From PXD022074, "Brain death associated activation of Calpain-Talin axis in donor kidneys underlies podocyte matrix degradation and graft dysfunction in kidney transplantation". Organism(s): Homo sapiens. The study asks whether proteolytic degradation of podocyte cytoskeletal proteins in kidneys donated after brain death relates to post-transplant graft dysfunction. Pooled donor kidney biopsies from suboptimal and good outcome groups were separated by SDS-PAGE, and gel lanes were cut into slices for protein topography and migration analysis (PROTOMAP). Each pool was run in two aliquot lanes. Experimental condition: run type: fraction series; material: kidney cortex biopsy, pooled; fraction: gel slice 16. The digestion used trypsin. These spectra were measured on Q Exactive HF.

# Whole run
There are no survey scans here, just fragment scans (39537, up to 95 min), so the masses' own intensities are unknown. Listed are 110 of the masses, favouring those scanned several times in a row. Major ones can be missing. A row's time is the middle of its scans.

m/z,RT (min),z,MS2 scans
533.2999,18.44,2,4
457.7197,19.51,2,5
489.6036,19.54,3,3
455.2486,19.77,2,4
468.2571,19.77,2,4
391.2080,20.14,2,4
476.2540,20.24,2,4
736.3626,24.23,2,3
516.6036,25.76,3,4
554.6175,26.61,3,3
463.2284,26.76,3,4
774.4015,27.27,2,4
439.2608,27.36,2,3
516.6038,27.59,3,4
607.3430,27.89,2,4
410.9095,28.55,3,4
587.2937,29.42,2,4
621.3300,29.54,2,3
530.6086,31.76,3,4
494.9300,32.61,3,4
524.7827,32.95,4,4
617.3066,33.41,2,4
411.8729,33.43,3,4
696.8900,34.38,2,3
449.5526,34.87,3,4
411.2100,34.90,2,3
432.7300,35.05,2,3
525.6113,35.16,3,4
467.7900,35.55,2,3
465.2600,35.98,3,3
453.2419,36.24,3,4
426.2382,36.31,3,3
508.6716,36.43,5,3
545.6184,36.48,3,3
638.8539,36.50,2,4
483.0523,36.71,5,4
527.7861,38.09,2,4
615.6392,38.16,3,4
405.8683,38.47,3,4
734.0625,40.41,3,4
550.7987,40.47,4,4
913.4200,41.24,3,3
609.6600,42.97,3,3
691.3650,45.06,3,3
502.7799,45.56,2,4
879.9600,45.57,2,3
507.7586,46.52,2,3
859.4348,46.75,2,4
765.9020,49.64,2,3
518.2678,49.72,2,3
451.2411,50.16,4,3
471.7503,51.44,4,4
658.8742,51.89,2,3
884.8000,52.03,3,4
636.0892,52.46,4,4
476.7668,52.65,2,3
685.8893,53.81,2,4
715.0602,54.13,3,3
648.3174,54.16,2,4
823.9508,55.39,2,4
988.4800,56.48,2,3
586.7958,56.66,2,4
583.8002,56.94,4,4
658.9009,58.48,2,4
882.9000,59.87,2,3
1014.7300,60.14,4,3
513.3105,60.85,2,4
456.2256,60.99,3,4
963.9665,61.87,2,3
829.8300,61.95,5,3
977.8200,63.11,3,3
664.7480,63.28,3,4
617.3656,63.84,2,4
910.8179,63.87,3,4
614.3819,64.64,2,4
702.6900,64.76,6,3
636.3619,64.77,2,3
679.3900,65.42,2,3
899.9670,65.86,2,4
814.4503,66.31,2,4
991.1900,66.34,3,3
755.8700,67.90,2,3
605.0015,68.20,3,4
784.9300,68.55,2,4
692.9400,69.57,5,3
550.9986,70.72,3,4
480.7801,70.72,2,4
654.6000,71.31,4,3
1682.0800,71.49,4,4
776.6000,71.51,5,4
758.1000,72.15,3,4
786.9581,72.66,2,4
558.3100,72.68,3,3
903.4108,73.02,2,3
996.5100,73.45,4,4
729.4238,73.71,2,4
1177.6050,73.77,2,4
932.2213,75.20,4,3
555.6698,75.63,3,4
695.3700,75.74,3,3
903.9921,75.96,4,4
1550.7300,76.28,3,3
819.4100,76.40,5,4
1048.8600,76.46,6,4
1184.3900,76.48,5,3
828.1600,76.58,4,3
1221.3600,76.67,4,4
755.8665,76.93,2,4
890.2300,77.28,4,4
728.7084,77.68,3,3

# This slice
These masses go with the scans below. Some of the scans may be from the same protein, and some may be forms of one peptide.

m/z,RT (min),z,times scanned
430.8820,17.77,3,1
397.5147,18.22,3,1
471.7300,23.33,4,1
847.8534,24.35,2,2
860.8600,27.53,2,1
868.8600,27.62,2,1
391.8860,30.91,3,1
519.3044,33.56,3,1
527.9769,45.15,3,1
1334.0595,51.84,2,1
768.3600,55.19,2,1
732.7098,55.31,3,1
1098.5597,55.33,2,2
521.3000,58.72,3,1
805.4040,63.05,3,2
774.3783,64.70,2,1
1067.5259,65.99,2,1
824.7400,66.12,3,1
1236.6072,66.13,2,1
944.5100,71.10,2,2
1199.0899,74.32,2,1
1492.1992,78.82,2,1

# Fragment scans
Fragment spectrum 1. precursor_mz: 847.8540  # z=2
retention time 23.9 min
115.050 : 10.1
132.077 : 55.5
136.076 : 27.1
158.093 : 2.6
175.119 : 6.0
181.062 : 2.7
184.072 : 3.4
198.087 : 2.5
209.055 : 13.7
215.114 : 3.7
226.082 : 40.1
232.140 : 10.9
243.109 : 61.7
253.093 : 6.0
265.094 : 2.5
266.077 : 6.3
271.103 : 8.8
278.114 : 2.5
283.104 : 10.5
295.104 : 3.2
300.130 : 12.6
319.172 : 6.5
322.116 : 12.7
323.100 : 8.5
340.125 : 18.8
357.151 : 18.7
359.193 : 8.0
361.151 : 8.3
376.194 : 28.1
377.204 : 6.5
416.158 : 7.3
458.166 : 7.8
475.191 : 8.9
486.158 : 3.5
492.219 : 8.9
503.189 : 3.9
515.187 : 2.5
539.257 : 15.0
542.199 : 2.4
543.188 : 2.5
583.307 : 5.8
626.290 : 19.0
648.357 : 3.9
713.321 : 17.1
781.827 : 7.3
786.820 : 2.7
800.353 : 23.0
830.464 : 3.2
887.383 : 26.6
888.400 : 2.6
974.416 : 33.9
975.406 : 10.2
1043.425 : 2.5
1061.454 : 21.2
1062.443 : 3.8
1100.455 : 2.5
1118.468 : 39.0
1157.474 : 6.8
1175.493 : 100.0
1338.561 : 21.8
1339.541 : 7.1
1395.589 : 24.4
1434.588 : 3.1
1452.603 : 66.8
Proposed sequence: NQGGYGGSSSSSSYGSGR
P(correct): 99%
From: Heterogeneous nuclear ribonucleoprotein A1 (HNRNPA1, P09651) (or a close relative)
Explained peaks:
175.119 y1
232.140 y2
319.172 y3
376.194 y4
539.257 y5
626.290 y6
713.321 y7
800.353 y8
887.383 y9
974.416 y10
1061.454 y11
1118.468 y12
1175.493 y13
1338.561 y14
1395.589 y15
1452.603 y16
243.109 b2
300.130 b3
357.151 b4
158.093 y1-NH3
1100.455 y12-H2O
1157.474 y13-H2O
1434.588 y16-H2O
781.827 y17-H2O^2
226.082 b2-NH3
283.104 b3-NH3
340.125 b4-NH3
503.189 b5-NH3
215.114 a2
115.050 internal GG
278.114 internal GGY
136.076 Imm-Y

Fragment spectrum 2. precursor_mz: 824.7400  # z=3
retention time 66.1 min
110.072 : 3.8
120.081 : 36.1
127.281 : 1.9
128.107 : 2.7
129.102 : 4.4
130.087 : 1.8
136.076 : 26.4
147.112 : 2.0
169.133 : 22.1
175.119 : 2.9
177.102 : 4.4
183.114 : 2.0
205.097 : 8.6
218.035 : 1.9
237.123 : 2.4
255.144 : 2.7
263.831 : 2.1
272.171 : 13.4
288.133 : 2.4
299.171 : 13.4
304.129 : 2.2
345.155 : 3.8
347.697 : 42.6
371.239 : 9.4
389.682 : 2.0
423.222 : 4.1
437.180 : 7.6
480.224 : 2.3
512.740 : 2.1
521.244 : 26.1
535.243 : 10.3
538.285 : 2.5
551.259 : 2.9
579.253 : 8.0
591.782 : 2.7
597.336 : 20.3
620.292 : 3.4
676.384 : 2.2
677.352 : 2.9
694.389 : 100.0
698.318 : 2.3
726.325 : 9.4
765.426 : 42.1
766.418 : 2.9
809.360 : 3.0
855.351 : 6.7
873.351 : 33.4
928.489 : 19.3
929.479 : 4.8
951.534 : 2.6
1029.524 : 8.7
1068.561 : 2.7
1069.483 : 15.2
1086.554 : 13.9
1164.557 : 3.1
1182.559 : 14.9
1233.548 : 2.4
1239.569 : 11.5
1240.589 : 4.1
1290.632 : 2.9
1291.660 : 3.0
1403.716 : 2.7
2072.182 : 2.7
Proposed sequence: [Acetyl]-LNDGHFM[Oxidation]PVLGFGTYAPPEVPR
P(correct): 85%
From: Aldo-keto reductase family 1 member C3 (AKR1C3, P42330) (or a close relative)
Explained peaks:
175.119 y1
272.171 y2
371.239 y3
597.336 y5
299.171 y5^2
694.389 y6
347.697 y6^2
765.426 y7
928.489 y8
1029.524 y9
1086.554 y10
1290.632 y12
1403.716 y13
579.253 b5
726.325 b6
873.351 b7
437.180 b7^2
1069.483 b9
535.243 b9^2
1182.559 b10
591.782 b10^2
1239.569 b11
620.292 b11^2
255.144 y2-NH3
676.384 y6-H2O
677.352 y6-NH3
1068.561 y10-H2O
809.360 b7-CH4SO
855.351 b7-H2O
1164.557 b10-H2O
128.107 a1
551.259 a5
177.102 internal GF-CO
205.097 internal GF
423.222 internal PPEV
110.072 Imm-H
120.081 Imm-F
136.076 Imm-Y

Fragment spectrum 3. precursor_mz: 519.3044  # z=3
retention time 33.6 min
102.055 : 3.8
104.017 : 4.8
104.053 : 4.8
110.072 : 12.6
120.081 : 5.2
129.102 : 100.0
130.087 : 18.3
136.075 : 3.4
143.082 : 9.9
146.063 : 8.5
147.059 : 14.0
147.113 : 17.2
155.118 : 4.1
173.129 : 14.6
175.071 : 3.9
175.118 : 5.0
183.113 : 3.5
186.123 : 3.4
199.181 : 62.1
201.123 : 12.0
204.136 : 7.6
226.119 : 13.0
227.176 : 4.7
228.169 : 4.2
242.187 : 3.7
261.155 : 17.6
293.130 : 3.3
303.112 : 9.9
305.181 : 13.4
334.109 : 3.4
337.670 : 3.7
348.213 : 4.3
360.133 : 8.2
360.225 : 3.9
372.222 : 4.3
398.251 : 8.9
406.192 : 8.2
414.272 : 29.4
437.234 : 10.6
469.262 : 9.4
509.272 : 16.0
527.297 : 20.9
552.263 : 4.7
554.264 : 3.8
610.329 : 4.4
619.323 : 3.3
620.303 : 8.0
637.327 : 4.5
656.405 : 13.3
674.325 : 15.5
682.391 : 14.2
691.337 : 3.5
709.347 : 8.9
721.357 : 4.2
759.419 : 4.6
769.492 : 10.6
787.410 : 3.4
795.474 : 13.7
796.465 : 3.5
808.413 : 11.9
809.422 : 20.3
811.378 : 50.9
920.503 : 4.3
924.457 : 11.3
Proposed sequence: RQLEM[Oxidation]ILNKPGLK
P(correct): 99%
From: Aldo-keto reductase family 1 member C3 (AKR1C3, P42330) (or a close relative)
Explained peaks:
147.113 y1
414.272 y4
656.405 y6
769.492 y7
398.251 b3
527.297 b4
674.325 b5
337.670 b5^2
787.410 b6
129.102 y1-H2O
130.087 y1-NH3
242.187 y2-H2O
610.329 b5-CH4SO
759.419 a6
102.055 Imm-E
104.053 Imm-M

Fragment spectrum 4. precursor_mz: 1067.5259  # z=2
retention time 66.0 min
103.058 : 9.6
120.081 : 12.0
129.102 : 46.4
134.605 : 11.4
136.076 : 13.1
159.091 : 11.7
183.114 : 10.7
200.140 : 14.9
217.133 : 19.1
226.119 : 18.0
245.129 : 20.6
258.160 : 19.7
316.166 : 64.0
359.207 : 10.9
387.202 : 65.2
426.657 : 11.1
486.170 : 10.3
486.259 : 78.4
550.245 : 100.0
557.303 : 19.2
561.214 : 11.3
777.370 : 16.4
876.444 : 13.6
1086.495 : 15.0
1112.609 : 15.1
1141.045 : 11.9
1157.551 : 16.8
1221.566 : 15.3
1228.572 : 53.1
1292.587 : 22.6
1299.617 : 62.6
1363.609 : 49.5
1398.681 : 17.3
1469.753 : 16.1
Proposed sequence: WVPFAAVAAANC[Carbamidomethyl]VNIPM[Oxidation]MR
P(correct): 45%
Close rivals: WVPFAAVAAANC[Carbamidomethyl]VNIPMM[Oxidation]R (prob. 45%)
Localization is not certain.
From: Sideroflexin-2 (SFXN2, Q96NB2)
Explained peaks for the first candidate:
550.245 y4
777.370 y6
876.444 y7
1221.566 y10
1292.587 y11
1363.609 y12
1157.551 y10-CH4SO
1299.617 y12-CH4SO
258.160 a2
316.166 internal PFA
387.202 internal PFAA
557.303 internal PFAAVA
120.081 Imm-F
159.091 Imm-W

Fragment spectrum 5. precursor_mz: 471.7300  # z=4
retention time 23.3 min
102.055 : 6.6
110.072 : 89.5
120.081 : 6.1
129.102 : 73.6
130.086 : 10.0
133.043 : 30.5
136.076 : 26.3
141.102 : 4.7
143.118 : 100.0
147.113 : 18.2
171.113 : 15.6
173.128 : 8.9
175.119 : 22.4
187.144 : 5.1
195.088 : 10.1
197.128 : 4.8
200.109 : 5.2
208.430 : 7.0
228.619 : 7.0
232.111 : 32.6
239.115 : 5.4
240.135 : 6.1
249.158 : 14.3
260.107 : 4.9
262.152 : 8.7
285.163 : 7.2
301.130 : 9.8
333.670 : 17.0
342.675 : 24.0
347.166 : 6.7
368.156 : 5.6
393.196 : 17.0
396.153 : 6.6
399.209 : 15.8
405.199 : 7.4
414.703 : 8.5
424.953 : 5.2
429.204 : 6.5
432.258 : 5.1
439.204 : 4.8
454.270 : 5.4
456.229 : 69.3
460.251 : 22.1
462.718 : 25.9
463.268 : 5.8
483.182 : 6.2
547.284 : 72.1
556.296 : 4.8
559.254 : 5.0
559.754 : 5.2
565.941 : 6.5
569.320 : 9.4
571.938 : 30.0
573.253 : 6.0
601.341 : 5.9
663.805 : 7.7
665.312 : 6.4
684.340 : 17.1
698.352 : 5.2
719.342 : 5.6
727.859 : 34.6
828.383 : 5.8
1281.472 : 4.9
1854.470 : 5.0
Proposed sequence: GIC[Carbamidomethyl]VKDRNENEIGHSR
P(correct): 90%
From: Sideroflexin-2 (SFXN2, Q96NB2)
Explained peaks:
175.119 y1
262.152 y2
399.209 y3
200.109 y3^2
456.229 y4
228.619 y4^2
569.320 y5
285.163 y5^2
698.352 y6
663.805 y11^2
727.859 y12^2
571.938 y14^3
429.204 y14^4
171.113 b2
439.204 b11^3
462.718 y8-NH3^2
719.342 y12-NH3^2
143.118 a2
195.088 internal GH
232.111 internal C[Carbamidomethyl]V-CO
260.107 internal C[Carbamidomethyl]V
102.055 Imm-E
110.072 Imm-H
133.043 Imm-C(cam)

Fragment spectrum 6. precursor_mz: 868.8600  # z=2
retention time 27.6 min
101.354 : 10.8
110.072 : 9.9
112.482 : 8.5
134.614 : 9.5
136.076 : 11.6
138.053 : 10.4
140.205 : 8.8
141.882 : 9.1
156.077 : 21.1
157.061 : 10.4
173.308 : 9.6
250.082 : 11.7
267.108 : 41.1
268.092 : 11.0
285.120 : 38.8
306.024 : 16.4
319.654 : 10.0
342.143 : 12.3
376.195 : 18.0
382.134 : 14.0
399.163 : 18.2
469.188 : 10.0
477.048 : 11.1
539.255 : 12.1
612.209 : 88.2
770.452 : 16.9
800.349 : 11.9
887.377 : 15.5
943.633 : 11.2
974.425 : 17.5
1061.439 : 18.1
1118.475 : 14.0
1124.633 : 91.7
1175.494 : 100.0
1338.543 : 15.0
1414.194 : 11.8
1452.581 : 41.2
Against scan 1, the neutral mass is about 42.01 Da heavier. Shared peaks include scan 1's y8, y9, y10, y11, y12, y13, y14 and y16. Shifted by that mass: scan 1's b2 to 285.120, b3 to 342.143, b4 to 399.163.
Proposed sequence: [Acetyl]-NQGGYGGSSSSSSYGSGR
P(correct): 80%
From: Heterogeneous nuclear ribonucleoprotein A1 (HNRNPA1, P09651) (or a close relative), if the peptide is right
Explained peaks:
376.195 y4
539.255 y5
800.349 y8
887.377 y9
974.425 y10
1061.439 y11
1118.475 y12
1175.494 y13
1338.543 y14
1452.581 y16
157.061 b1
285.120 b2
342.143 b3
399.163 b4
267.108 b2-H2O
268.092 b2-NH3
382.134 b4-NH3
136.076 Imm-Y

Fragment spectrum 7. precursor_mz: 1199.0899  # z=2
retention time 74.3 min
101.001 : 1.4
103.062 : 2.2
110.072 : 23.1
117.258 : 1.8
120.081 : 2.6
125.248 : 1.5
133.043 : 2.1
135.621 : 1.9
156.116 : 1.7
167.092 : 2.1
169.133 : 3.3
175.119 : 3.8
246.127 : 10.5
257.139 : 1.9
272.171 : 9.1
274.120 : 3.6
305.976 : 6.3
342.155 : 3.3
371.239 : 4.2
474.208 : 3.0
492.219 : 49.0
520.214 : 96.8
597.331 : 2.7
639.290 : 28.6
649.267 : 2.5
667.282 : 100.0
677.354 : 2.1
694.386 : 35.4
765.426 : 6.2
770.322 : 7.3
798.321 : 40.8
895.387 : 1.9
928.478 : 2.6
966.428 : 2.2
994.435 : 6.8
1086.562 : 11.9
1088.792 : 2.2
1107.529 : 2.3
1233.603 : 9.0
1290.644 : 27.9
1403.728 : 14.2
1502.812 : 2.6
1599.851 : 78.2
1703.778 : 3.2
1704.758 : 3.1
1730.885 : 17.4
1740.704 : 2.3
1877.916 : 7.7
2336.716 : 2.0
Against scan 2, this peptide measures about 75.03 Da lighter. Recurring here: that scan's y3, y5, y6, y7, y8, y10, y12 and y13. Shifted by that mass: that scan's b7 to 798.321, b9 to 994.435, b10 to 1107.529.
Proposed sequence: LN[Ammonia-loss]DGHFMPVLGFGTYAPPEVPR
P(correct): 70%
From: Aldo-keto reductase family 1 member C3 (AKR1C3, P42330) (or a close relative), if the peptide is right
Explained peaks:
175.119 y1
272.171 y2
371.239 y3
597.331 y5
694.386 y6
765.426 y7
928.478 y8
1086.562 y10
1290.644 y12
1403.728 y13
1502.812 y14
1599.851 y15
1730.885 y16
520.214 b5
667.282 b6
798.321 b7
895.387 b8
994.435 b9
1107.529 b10
1703.778 b16
677.354 y6-NH3
649.267 b6-H2O
492.219 a5
639.290 a6
770.322 a7
342.155 internal GHF
110.072 Imm-H
120.081 Imm-F

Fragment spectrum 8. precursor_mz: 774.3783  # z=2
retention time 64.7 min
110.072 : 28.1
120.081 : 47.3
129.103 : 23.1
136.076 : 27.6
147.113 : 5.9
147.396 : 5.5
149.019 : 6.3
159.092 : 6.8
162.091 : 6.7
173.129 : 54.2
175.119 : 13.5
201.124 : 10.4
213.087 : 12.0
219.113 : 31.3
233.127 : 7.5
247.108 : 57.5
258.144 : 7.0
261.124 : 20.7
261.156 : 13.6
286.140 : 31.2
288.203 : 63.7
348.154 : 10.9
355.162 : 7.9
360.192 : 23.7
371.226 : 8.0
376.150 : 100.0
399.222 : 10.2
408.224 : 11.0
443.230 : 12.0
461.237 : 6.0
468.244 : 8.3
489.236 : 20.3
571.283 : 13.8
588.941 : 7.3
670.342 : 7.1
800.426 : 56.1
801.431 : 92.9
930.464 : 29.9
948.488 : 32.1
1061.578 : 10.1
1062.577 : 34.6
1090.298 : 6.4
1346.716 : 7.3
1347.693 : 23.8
Proposed sequence: [Delta:H(2)C(2)]-YGELEPYVYFNK
P(correct): 90%
From: Sideroflexin-2 (SFXN2, Q96NB2)
Explained peaks:
147.113 y1
261.156 y2
408.224 y3
571.283 y4
930.464 y7
247.108 b2
376.150 b3
489.236 b4
129.103 y1-H2O
162.091 a1
219.113 a2
348.154 a3
461.237 a4
360.192 internal PYV
120.081 Imm-F
136.076 Imm-Y

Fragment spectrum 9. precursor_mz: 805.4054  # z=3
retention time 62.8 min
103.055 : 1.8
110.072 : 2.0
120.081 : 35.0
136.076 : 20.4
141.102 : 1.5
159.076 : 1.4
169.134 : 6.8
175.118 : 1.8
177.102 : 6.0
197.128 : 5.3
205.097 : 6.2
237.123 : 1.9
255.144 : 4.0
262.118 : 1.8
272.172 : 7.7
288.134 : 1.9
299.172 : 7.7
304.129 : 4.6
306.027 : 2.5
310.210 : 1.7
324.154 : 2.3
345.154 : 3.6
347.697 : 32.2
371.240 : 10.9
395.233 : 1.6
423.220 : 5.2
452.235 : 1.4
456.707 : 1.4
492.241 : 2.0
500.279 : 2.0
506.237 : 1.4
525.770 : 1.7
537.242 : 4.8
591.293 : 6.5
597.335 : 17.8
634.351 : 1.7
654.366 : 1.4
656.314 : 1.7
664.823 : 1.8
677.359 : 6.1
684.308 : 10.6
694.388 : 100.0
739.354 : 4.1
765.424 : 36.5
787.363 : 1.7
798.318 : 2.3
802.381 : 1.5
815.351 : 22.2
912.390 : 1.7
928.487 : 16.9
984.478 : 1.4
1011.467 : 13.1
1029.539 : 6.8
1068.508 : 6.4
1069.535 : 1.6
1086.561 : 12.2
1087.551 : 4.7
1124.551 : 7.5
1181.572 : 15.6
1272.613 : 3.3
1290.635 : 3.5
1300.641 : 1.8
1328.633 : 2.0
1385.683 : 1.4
Relative to scan 2, the neutral mass is about 58.00 Da lighter. Shared peaks include scan 2's y5^2, y6, y6^2, y7, y8, y9, y10 and y12. Shifted by that mass, divided by the ion's charge: that scan's b7 to 815.351, b9 to 1011.467, b9^2 to 506.237, b10 to 1124.551, b11 to 1181.572.
Proposed sequence: LNDGHFMPVLGFGTYAPPEVPR
P(correct): 99%
From: Aldo-keto reductase family 1 member C3 (AKR1C3, P42330) (or a close relative)
Explained peaks:
175.118 y1
272.172 y2
371.240 y3
500.279 y4
597.335 y5
299.172 y5^2
694.388 y6
347.697 y6^2
765.424 y7
928.487 y8
1029.539 y9
1086.561 y10
1290.635 y12
537.242 b5
684.308 b6
815.351 b7
912.390 b8
456.707 b8^2
1011.467 b9
506.237 b9^2
1124.551 b10
1181.572 b11
591.293 b11^2
1328.633 b12
664.823 b12^2
1385.683 b13
255.144 y2-NH3
677.359 y6-NH3
1069.535 y10-NH3
1272.613 y12-H2O
798.318 b7-NH3
656.314 b12-NH3^2
1300.641 a12
159.076 internal GT
169.134 internal PV-CO
177.102 internal GF-CO
197.128 internal PV
205.097 internal GF
262.118 internal GFG
310.210 internal PVL
324.154 internal PPE
423.220 internal PPEV
110.072 Imm-H
120.081 Imm-F
136.076 Imm-Y

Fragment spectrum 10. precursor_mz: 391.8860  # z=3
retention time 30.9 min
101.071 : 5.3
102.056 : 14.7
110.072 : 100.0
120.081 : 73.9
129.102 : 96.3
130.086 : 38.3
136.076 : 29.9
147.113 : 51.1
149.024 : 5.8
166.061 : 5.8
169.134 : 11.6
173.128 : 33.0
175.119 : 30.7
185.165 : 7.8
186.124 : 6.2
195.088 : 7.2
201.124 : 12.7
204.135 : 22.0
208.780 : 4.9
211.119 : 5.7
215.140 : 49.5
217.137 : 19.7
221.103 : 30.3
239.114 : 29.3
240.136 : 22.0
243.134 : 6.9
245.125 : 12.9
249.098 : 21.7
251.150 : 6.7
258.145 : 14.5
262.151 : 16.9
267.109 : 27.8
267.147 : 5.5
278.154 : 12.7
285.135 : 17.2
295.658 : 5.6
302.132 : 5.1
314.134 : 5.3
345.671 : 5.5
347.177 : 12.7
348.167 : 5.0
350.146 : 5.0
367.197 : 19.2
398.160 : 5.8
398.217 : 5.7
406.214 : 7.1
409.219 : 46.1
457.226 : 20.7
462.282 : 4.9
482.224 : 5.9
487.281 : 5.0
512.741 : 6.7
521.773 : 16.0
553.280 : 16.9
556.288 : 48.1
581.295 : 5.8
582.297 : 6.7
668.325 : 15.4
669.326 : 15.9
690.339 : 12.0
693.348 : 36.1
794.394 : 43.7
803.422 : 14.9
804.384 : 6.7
Proposed sequence: LEKLHFMQK
P(correct): 99%
From: Sideroflexin-2 (SFXN2, Q96NB2)
Explained peaks:
147.113 y1
406.214 y3
553.280 y4
690.339 y5
345.671 y5^2
803.422 y6
243.134 b2
129.102 y1-H2O
130.086 y1-NH3
258.145 y2-NH3
521.773 y8-H2O^2
215.140 a2
398.217 internal LHF
101.071 Imm-Q
102.056 Imm-E
110.072 Imm-H
120.081 Imm-F
Looks chimeric with: LEHTHFFSR (3+, m/z 391.87): y1 175.119, y2 262.151, y3 409.219, y4 556.288, y5 693.348, y6 794.394

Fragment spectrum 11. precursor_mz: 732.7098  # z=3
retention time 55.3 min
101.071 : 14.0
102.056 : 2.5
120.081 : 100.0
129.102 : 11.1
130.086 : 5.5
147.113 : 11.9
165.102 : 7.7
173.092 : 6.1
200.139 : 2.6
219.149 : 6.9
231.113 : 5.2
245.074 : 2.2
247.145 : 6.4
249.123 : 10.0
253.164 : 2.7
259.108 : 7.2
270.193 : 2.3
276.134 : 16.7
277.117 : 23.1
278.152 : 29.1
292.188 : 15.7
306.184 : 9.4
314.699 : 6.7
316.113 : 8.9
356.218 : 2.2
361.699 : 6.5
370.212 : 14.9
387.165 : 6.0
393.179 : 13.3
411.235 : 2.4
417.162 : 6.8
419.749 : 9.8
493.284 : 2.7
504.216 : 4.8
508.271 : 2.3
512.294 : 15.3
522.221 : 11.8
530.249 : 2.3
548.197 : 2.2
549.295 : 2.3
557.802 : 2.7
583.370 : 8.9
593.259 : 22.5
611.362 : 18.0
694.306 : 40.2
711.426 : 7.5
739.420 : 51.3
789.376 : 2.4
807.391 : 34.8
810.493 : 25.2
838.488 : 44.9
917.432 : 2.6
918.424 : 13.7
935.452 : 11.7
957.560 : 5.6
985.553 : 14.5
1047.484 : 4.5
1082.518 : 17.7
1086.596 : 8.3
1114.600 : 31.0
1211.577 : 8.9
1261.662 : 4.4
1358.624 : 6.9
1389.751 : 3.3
Proposed sequence: IRQNVQVFEFQLTAEDMK
P(correct): 99%
From: Aldo-keto reductase family 1 member C3 (AKR1C3, P42330)
Explained peaks:
147.113 y1
278.152 y2
393.179 y3
522.221 y4
593.259 y5
694.306 y6
807.391 y7
935.452 y8
1082.518 y9
1358.624 y11
270.193 b2
512.294 b4
611.362 b5
306.184 b5^2
739.420 b6
370.212 b6^2
838.488 b7
419.749 b7^2
985.553 b8
493.284 b8^2
1114.600 b9
557.802 b9^2
1261.662 b10
129.102 y1-H2O
130.086 y1-NH3
504.216 y4-H2O
789.376 y7-H2O
917.432 y8-H2O
918.424 y8-NH3
253.164 b2-NH3
361.699 b6-NH3^2
411.235 b7-NH3^2
549.295 b9-NH3^2
583.370 a5
711.426 a6
810.493 a7
957.560 a8
173.092 internal TA
219.149 internal VF-CO
245.074 internal ED
247.145 internal VF
249.123 internal FE-CO
259.108 internal FE-H2O
276.134 internal FQ
277.117 internal FE
316.113 internal AED
417.162 internal TAED
101.071 Imm-Q
102.056 Imm-E
120.081 Imm-F

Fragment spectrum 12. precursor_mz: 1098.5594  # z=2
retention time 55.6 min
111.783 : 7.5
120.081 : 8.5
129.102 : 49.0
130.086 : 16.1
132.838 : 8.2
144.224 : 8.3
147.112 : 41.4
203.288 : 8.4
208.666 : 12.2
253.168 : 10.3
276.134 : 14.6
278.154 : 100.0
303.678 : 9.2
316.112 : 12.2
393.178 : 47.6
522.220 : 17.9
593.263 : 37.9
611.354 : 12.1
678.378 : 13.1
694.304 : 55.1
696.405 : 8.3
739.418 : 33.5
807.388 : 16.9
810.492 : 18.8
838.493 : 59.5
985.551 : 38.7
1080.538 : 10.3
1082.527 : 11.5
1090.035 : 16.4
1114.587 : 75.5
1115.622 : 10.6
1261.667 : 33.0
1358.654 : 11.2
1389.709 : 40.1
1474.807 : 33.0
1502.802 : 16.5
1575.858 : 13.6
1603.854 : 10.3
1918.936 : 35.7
Same neutral mass as scan 11, in a different charge state and at about the same time. The peaks in common include scan 11's y1, y2, y3, y4, y5, y6, y7 and y9.
Proposed sequence: IRQNVQVFEFQLTAEDMK
P(correct): 99%
From: Aldo-keto reductase family 1 member C3 (AKR1C3, P42330)
Explained peaks:
147.112 y1
278.154 y2
393.178 y3
522.220 y4
593.263 y5
694.304 y6
807.388 y7
1082.527 y9
611.354 b5
739.418 b6
838.493 b7
985.551 b8
1114.587 b9
1261.667 b10
1389.709 b11
1502.802 b12
1603.854 b13
1918.936 b16
129.102 y1-H2O
130.086 y1-NH3
253.168 b2-NH3
810.492 a7
1474.807 a12
1575.858 a13
1090.035 prec-NH3^2
276.134 internal FQ
316.112 internal AED
120.081 Imm-F

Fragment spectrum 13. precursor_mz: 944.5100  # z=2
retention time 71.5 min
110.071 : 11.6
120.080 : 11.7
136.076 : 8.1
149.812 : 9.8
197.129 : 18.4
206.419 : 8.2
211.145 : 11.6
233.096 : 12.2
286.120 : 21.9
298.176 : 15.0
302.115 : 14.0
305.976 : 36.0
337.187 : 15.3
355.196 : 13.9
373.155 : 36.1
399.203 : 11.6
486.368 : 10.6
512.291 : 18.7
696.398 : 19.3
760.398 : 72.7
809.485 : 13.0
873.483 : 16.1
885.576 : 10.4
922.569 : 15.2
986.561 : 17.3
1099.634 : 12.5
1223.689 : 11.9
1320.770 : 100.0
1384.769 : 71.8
Proposed sequence: ITMSAPGMILLPVIM[Oxidation]ER
P(correct): 90%
From: Sideroflexin-2 (SFXN2, Q96NB2)
Explained peaks:
760.398 y6
873.483 y7
986.561 y8
1099.634 y9
1384.769 y12
696.398 y6-CH4SO
809.485 y7-CH4SO
922.569 y8-CH4SO
1320.770 y12-CH4SO
197.129 b2-H2O
286.120 internal PGM
399.203 internal PGMI
512.291 internal PGMIL

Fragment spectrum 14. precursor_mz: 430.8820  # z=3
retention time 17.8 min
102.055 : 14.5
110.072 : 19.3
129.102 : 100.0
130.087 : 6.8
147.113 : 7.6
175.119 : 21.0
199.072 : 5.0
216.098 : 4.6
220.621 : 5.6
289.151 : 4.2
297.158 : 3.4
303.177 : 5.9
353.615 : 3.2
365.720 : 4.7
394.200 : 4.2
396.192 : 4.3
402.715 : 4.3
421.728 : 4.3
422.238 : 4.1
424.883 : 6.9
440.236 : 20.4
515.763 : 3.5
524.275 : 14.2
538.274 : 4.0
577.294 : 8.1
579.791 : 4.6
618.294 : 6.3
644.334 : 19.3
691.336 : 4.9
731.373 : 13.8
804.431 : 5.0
Proposed sequence: NEDKLNHHQR
P(correct): 99%
From: DNA polymerase beta (POLB, P06746)
Explained peaks:
175.119 y1
303.177 y2
440.236 y3
220.621 y3^2
577.294 y4
289.151 y4^2
691.336 y5
402.715 y6^2
524.275 y8^2
394.200 y6-NH3^2
515.763 y8-NH3^2
579.791 y9-H2O^2
216.098 a2
102.055 Imm-E
110.072 Imm-H

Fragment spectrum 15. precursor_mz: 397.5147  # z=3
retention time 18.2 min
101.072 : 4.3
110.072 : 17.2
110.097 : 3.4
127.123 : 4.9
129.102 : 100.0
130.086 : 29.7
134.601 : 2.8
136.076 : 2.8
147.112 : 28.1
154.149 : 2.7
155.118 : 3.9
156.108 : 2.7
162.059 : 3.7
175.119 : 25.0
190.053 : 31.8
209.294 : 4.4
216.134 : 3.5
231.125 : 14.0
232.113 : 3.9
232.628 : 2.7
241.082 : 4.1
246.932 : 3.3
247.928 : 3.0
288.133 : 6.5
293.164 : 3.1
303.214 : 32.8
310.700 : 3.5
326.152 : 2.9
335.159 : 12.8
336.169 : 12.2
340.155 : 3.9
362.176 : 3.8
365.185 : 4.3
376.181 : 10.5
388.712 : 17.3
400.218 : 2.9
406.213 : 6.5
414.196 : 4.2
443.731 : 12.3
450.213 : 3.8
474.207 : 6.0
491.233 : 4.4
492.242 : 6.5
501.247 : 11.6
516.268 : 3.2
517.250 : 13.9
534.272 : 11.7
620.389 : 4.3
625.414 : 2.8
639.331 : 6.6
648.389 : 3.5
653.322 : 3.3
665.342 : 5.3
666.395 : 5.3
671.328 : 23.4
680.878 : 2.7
Proposed sequence: [Acetyl]-M[Oxidation]DSKHQC[Carbamidomethyl]VK
P(correct): 99%
From: Aldo-keto reductase family 1 member C3 (AKR1C3, P42330)
Explained peaks:
147.112 y1
406.213 y3
534.272 y4
671.328 y5
336.169 y5^2
400.218 y6^2
443.731 y7^2
501.247 y8^2
190.053 b1
129.102 y1-H2O
130.086 y1-NH3
517.250 y4-NH3
492.242 y8-H2O^2
241.082 b2-CH4SO
162.059 a1
376.181 prec-CH4SO^3
101.072 Imm-Q
110.072 Imm-H

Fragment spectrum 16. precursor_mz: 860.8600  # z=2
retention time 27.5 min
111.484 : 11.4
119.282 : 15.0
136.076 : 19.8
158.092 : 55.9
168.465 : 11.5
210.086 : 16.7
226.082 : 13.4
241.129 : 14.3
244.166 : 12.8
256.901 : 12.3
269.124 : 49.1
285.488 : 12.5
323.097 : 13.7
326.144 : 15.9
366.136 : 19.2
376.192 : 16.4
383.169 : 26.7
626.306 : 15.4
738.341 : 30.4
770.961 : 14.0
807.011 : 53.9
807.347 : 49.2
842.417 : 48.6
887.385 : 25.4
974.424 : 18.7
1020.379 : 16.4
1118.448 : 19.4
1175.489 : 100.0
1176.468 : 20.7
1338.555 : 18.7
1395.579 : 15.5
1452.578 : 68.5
Proposed sequence: [Delta:H(2)C(2)]-NQGGYGGSSSSSSYGSGR
P(correct): 40%
From: Heterogeneous nuclear ribonucleoprotein A1 (HNRNPA1, P09651) (or a close relative), if the peptide is right
Explained peaks:
376.192 y4
887.385 y9
974.424 y10
1175.489 y13
1338.555 y14
1395.579 y15
1452.578 y16
269.124 b2
326.144 b3
383.169 b4
158.092 y1-NH3
366.136 b4-NH3
241.129 a2
136.076 Imm-Y

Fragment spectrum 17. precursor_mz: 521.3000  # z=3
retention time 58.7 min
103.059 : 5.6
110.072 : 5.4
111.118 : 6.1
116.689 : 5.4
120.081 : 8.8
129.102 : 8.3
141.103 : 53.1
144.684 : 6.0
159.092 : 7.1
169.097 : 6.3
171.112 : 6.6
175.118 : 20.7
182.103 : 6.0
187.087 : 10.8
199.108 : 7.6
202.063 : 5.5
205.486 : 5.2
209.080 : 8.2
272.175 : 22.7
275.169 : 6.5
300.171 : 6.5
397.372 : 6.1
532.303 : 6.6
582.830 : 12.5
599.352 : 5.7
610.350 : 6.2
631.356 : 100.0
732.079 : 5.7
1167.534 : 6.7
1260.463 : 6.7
Proposed sequence: KTAPPGSAVGKQPAPR
P(correct): 90%
From: Death-inducer obliterator 1 (DIDO1, Q9BTC0)
Explained peaks:
175.118 y1
272.175 y2
582.830 y12^2
631.356 y13^2
610.350 b13^2
141.103 internal AP-CO
169.097 internal AP
171.112 internal AV

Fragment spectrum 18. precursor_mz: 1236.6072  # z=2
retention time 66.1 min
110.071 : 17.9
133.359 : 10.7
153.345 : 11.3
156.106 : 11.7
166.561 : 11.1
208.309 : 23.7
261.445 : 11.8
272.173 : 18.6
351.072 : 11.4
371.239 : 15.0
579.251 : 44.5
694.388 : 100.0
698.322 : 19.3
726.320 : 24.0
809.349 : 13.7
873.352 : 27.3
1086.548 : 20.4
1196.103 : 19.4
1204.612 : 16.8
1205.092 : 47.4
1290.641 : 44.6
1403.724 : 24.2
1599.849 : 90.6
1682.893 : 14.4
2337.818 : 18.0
Proposed sequence: [Acetyl]-LNDGHFM[Oxidation]PVLGFGTYAPPEVPR
P(correct): 40%
From: Aldo-keto reductase family 1 member C3 (AKR1C3, P42330) (or a close relative), if the peptide is right
Explained peaks:
272.173 y2
371.239 y3
694.388 y6
1086.548 y10
1290.641 y12
1403.724 y13
1599.849 y15
579.251 b5
726.320 b6
873.352 b7
1682.893 y16-CH4SO
698.322 a6
110.071 Imm-H

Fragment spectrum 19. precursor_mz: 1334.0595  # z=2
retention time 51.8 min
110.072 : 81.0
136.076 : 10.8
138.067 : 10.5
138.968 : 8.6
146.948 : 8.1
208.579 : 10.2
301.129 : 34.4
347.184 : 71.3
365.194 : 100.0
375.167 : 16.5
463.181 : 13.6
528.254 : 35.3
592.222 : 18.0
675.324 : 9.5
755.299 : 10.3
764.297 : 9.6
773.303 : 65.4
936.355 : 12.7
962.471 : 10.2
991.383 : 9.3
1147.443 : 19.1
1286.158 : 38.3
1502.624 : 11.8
Proposed sequence: NLHYFNSDSFASHPNYPYSDEY
P(correct): 90%
From: Aldo-keto reductase family 1 member C3 (AKR1C3, P42330)
Explained peaks:
773.303 y6
936.355 y7
1147.443 y9
365.194 b3
528.254 b4
675.324 b5
755.299 y6-H2O
347.184 b3-H2O
1502.624 b13-H2O
301.129 internal HY
375.167 internal PNY
463.181 internal PYSD
592.222 internal PYSDE
110.072 Imm-H
136.076 Imm-Y

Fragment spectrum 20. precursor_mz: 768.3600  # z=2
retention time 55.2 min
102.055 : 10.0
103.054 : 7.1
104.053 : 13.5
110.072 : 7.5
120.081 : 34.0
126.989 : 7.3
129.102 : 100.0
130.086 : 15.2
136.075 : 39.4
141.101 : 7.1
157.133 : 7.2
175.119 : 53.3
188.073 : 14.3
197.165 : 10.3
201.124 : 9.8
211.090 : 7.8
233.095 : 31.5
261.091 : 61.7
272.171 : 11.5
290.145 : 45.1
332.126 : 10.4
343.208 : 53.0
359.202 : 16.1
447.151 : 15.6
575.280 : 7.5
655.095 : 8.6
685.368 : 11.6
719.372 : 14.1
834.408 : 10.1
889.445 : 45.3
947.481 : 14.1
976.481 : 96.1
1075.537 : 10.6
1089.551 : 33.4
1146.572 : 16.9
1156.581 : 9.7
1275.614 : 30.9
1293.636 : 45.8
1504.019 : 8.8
Proposed sequence: MEADLSGFNIDAPR
P(correct): 99%
From: Sideroflexin-2 (SFXN2, Q96NB2)
Explained peaks:
175.119 y1
272.171 y2
343.208 y3
685.368 y6
889.445 y8
976.481 y9
1089.551 y10
1275.614 y12
261.091 b2
332.126 b3
447.151 b4
233.095 a2
201.124 internal LS
102.055 Imm-E
104.053 Imm-M
120.081 Imm-F

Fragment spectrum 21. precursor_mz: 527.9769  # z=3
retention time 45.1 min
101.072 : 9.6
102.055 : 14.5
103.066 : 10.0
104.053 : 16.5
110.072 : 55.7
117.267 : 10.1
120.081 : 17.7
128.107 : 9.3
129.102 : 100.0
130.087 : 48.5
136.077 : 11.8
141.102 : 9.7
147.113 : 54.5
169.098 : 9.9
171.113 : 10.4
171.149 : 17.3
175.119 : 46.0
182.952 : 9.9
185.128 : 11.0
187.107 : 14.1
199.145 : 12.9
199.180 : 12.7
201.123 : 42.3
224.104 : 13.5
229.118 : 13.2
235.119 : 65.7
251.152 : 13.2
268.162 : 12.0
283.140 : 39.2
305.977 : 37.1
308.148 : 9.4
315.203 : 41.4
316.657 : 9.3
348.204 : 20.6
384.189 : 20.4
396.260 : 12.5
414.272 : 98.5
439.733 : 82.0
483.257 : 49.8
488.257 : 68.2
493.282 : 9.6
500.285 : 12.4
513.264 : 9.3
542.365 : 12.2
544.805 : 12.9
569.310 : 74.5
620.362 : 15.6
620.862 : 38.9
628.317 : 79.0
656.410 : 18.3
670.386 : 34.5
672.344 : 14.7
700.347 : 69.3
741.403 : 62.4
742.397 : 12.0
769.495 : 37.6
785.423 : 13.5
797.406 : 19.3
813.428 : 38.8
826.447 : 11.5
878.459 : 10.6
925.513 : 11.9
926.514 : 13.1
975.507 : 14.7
Relative to scan 3, this peptide measures about 26.02 Da heavier. The peaks in common include scan 3's y1, y4, y6 and y7. Moved by the same mass: scan 3's b5 to 700.347, b6 to 813.428.
Proposed sequence: [Acetyl]-RQLEMILNKPGLK
P(correct): 65%
From: Aldo-keto reductase family 1 member C3 (AKR1C3, P42330) (or a close relative), if the peptide is right
Explained peaks:
147.113 y1
414.272 y4
542.365 y5
656.410 y6
769.495 y7
569.310 b4
700.347 b5
813.428 b6
926.514 b7
129.102 y1-H2O
130.087 y1-NH3
396.260 y4-H2O
101.072 Imm-Q
102.055 Imm-E
104.053 Imm-M

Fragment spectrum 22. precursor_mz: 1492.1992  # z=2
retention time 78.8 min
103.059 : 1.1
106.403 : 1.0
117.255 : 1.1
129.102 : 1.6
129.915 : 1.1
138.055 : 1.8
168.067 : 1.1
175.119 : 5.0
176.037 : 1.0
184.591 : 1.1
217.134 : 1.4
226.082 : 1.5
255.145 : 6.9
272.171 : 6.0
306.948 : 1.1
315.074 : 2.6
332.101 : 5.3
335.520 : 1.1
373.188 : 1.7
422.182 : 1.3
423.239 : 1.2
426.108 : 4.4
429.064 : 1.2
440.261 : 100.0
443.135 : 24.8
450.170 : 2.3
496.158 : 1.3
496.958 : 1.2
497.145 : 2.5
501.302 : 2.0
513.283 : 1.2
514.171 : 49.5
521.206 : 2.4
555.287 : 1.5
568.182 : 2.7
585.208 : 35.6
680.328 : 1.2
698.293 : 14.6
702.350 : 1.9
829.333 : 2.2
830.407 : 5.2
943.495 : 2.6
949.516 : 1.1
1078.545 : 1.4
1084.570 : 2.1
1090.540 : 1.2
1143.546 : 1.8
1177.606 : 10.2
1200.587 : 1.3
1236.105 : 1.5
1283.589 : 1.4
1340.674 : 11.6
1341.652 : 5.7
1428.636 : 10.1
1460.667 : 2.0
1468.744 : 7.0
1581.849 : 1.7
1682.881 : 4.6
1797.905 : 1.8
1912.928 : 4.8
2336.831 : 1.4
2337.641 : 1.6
Proposed sequence: C[Carbamidomethyl]GNQ[Ammonia-loss]AAIMELDDTLKYSFLQFDPAPR
P(correct): 55%
Close rivals: C[Carbamidomethyl]GN[Ammonia-loss]QAAIMELDDTLKYSFLQFDPAPR (prob. 20%)
Localization is not certain.
From: Serine/threonine-protein phosphatase 2A catalytic subunit alpha isoform (PPP2CA, P67775) (or a close relative), if the peptide is right
Explained peaks for the first candidate:
175.119 y1
272.171 y2
440.261 y4
555.287 y5
702.350 y6
830.407 y7
943.495 y8
1177.606 y10
1340.674 y11
1468.744 y12
1581.849 y13
1682.881 y14
1797.905 y15
1912.928 y16
1143.546 y19^2
332.101 b3
443.135 b4
514.171 b5
585.208 b6
698.293 b7
829.333 b8
255.145 y2-NH3
423.239 y4-NH3
315.074 b3-NH3
426.108 b4-NH3
496.158 b5-H2O
497.145 b5-NH3
568.182 b6-NH3
226.082 internal NQ[Ammonia-loss]

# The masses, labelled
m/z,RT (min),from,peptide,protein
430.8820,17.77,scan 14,NEDKLNHHQR,POLB
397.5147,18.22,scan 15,[Acetyl]-M[Oxidation]DSKHQC[Carbamidomethyl]VK,AKR1C3
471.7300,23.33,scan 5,GIC[Carbamidomethyl]VKDRNENEIGHSR,SFXN2
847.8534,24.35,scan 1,NQGGYGGSSSSSSYGSGR,HNRNPA1 (or a close relative)
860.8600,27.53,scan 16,[Delta:H(2)C(2)]-NQGGYGGSSSSSSYGSGR (only a guess),"HNRNPA1 (or a close relative), if the peptide is right"
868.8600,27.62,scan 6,[Acetyl]-NQGGYGGSSSSSSYGSGR (uncertain),"HNRNPA1 (or a close relative), if the peptide is right"
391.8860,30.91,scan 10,LEKLHFMQK,SFXN2
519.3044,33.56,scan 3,RQLEM[Oxidation]ILNKPGLK,AKR1C3 (or a close relative)
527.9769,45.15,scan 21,[Acetyl]-RQLEMILNKPGLK (uncertain),"AKR1C3 (or a close relative), if the peptide is right"
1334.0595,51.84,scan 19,NLHYFNSDSFASHPNYPYSDEY,AKR1C3
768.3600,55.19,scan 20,MEADLSGFNIDAPR,SFXN2
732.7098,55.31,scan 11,IRQNVQVFEFQLTAEDMK,AKR1C3
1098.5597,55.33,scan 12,IRQNVQVFEFQLTAEDMK,AKR1C3
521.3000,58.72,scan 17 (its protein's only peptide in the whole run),KTAPPGSAVGKQPAPR,DIDO1 (rests on one peptide)
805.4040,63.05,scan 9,LNDGHFMPVLGFGTYAPPEVPR,AKR1C3 (or a close relative)
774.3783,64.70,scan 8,[Delta:H(2)C(2)]-YGELEPYVYFNK,SFXN2
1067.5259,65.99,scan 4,WVPFAAVAAANC[Carbamidomethyl]VNIPM[Oxidation]MR (site uncertain),SFXN2
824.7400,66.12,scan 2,[Acetyl]-LNDGHFM[Oxidation]PVLGFGTYAPPEVPR,AKR1C3 (or a close relative)
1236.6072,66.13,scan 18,[Acetyl]-LNDGHFM[Oxidation]PVLGFGTYAPPEVPR (only a guess),"AKR1C3 (or a close relative), if the peptide is right"
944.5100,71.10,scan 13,ITMSAPGMILLPVIM[Oxidation]ER,SFXN2
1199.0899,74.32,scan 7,LN[Ammonia-loss]DGHFMPVLGFGTYAPPEVPR (uncertain),"AKR1C3 (or a close relative), if the peptide is right"
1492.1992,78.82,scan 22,C[Carbamidomethyl]GNQ[Ammonia-loss]AAIMELDDTLKYSFLQFDPAPR (uncertain),"PPP2CA (or a close relative), if the peptide is right"

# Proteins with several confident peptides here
- Scans 2, 3, 9, 11, 12, 15 and 19: 5 peptides of Aldo-keto reductase family 1 member C3 (AKR1C3, P42330). These scans cover residues 1-31, 171-183, 277-294 and 302-323 of its 323 residues. 2 of the peptides could also come from a close relative. Scans 7, 18 and 21 may belong here too.
- Scans 4, 5, 8, 10, 13 and 20: 6 peptides of Sideroflexin-2 (SFXN2, Q96NB2). These scans cover residues 1-14, 178-196, 203-218, 233-258 and 309-320 of its 322 residues.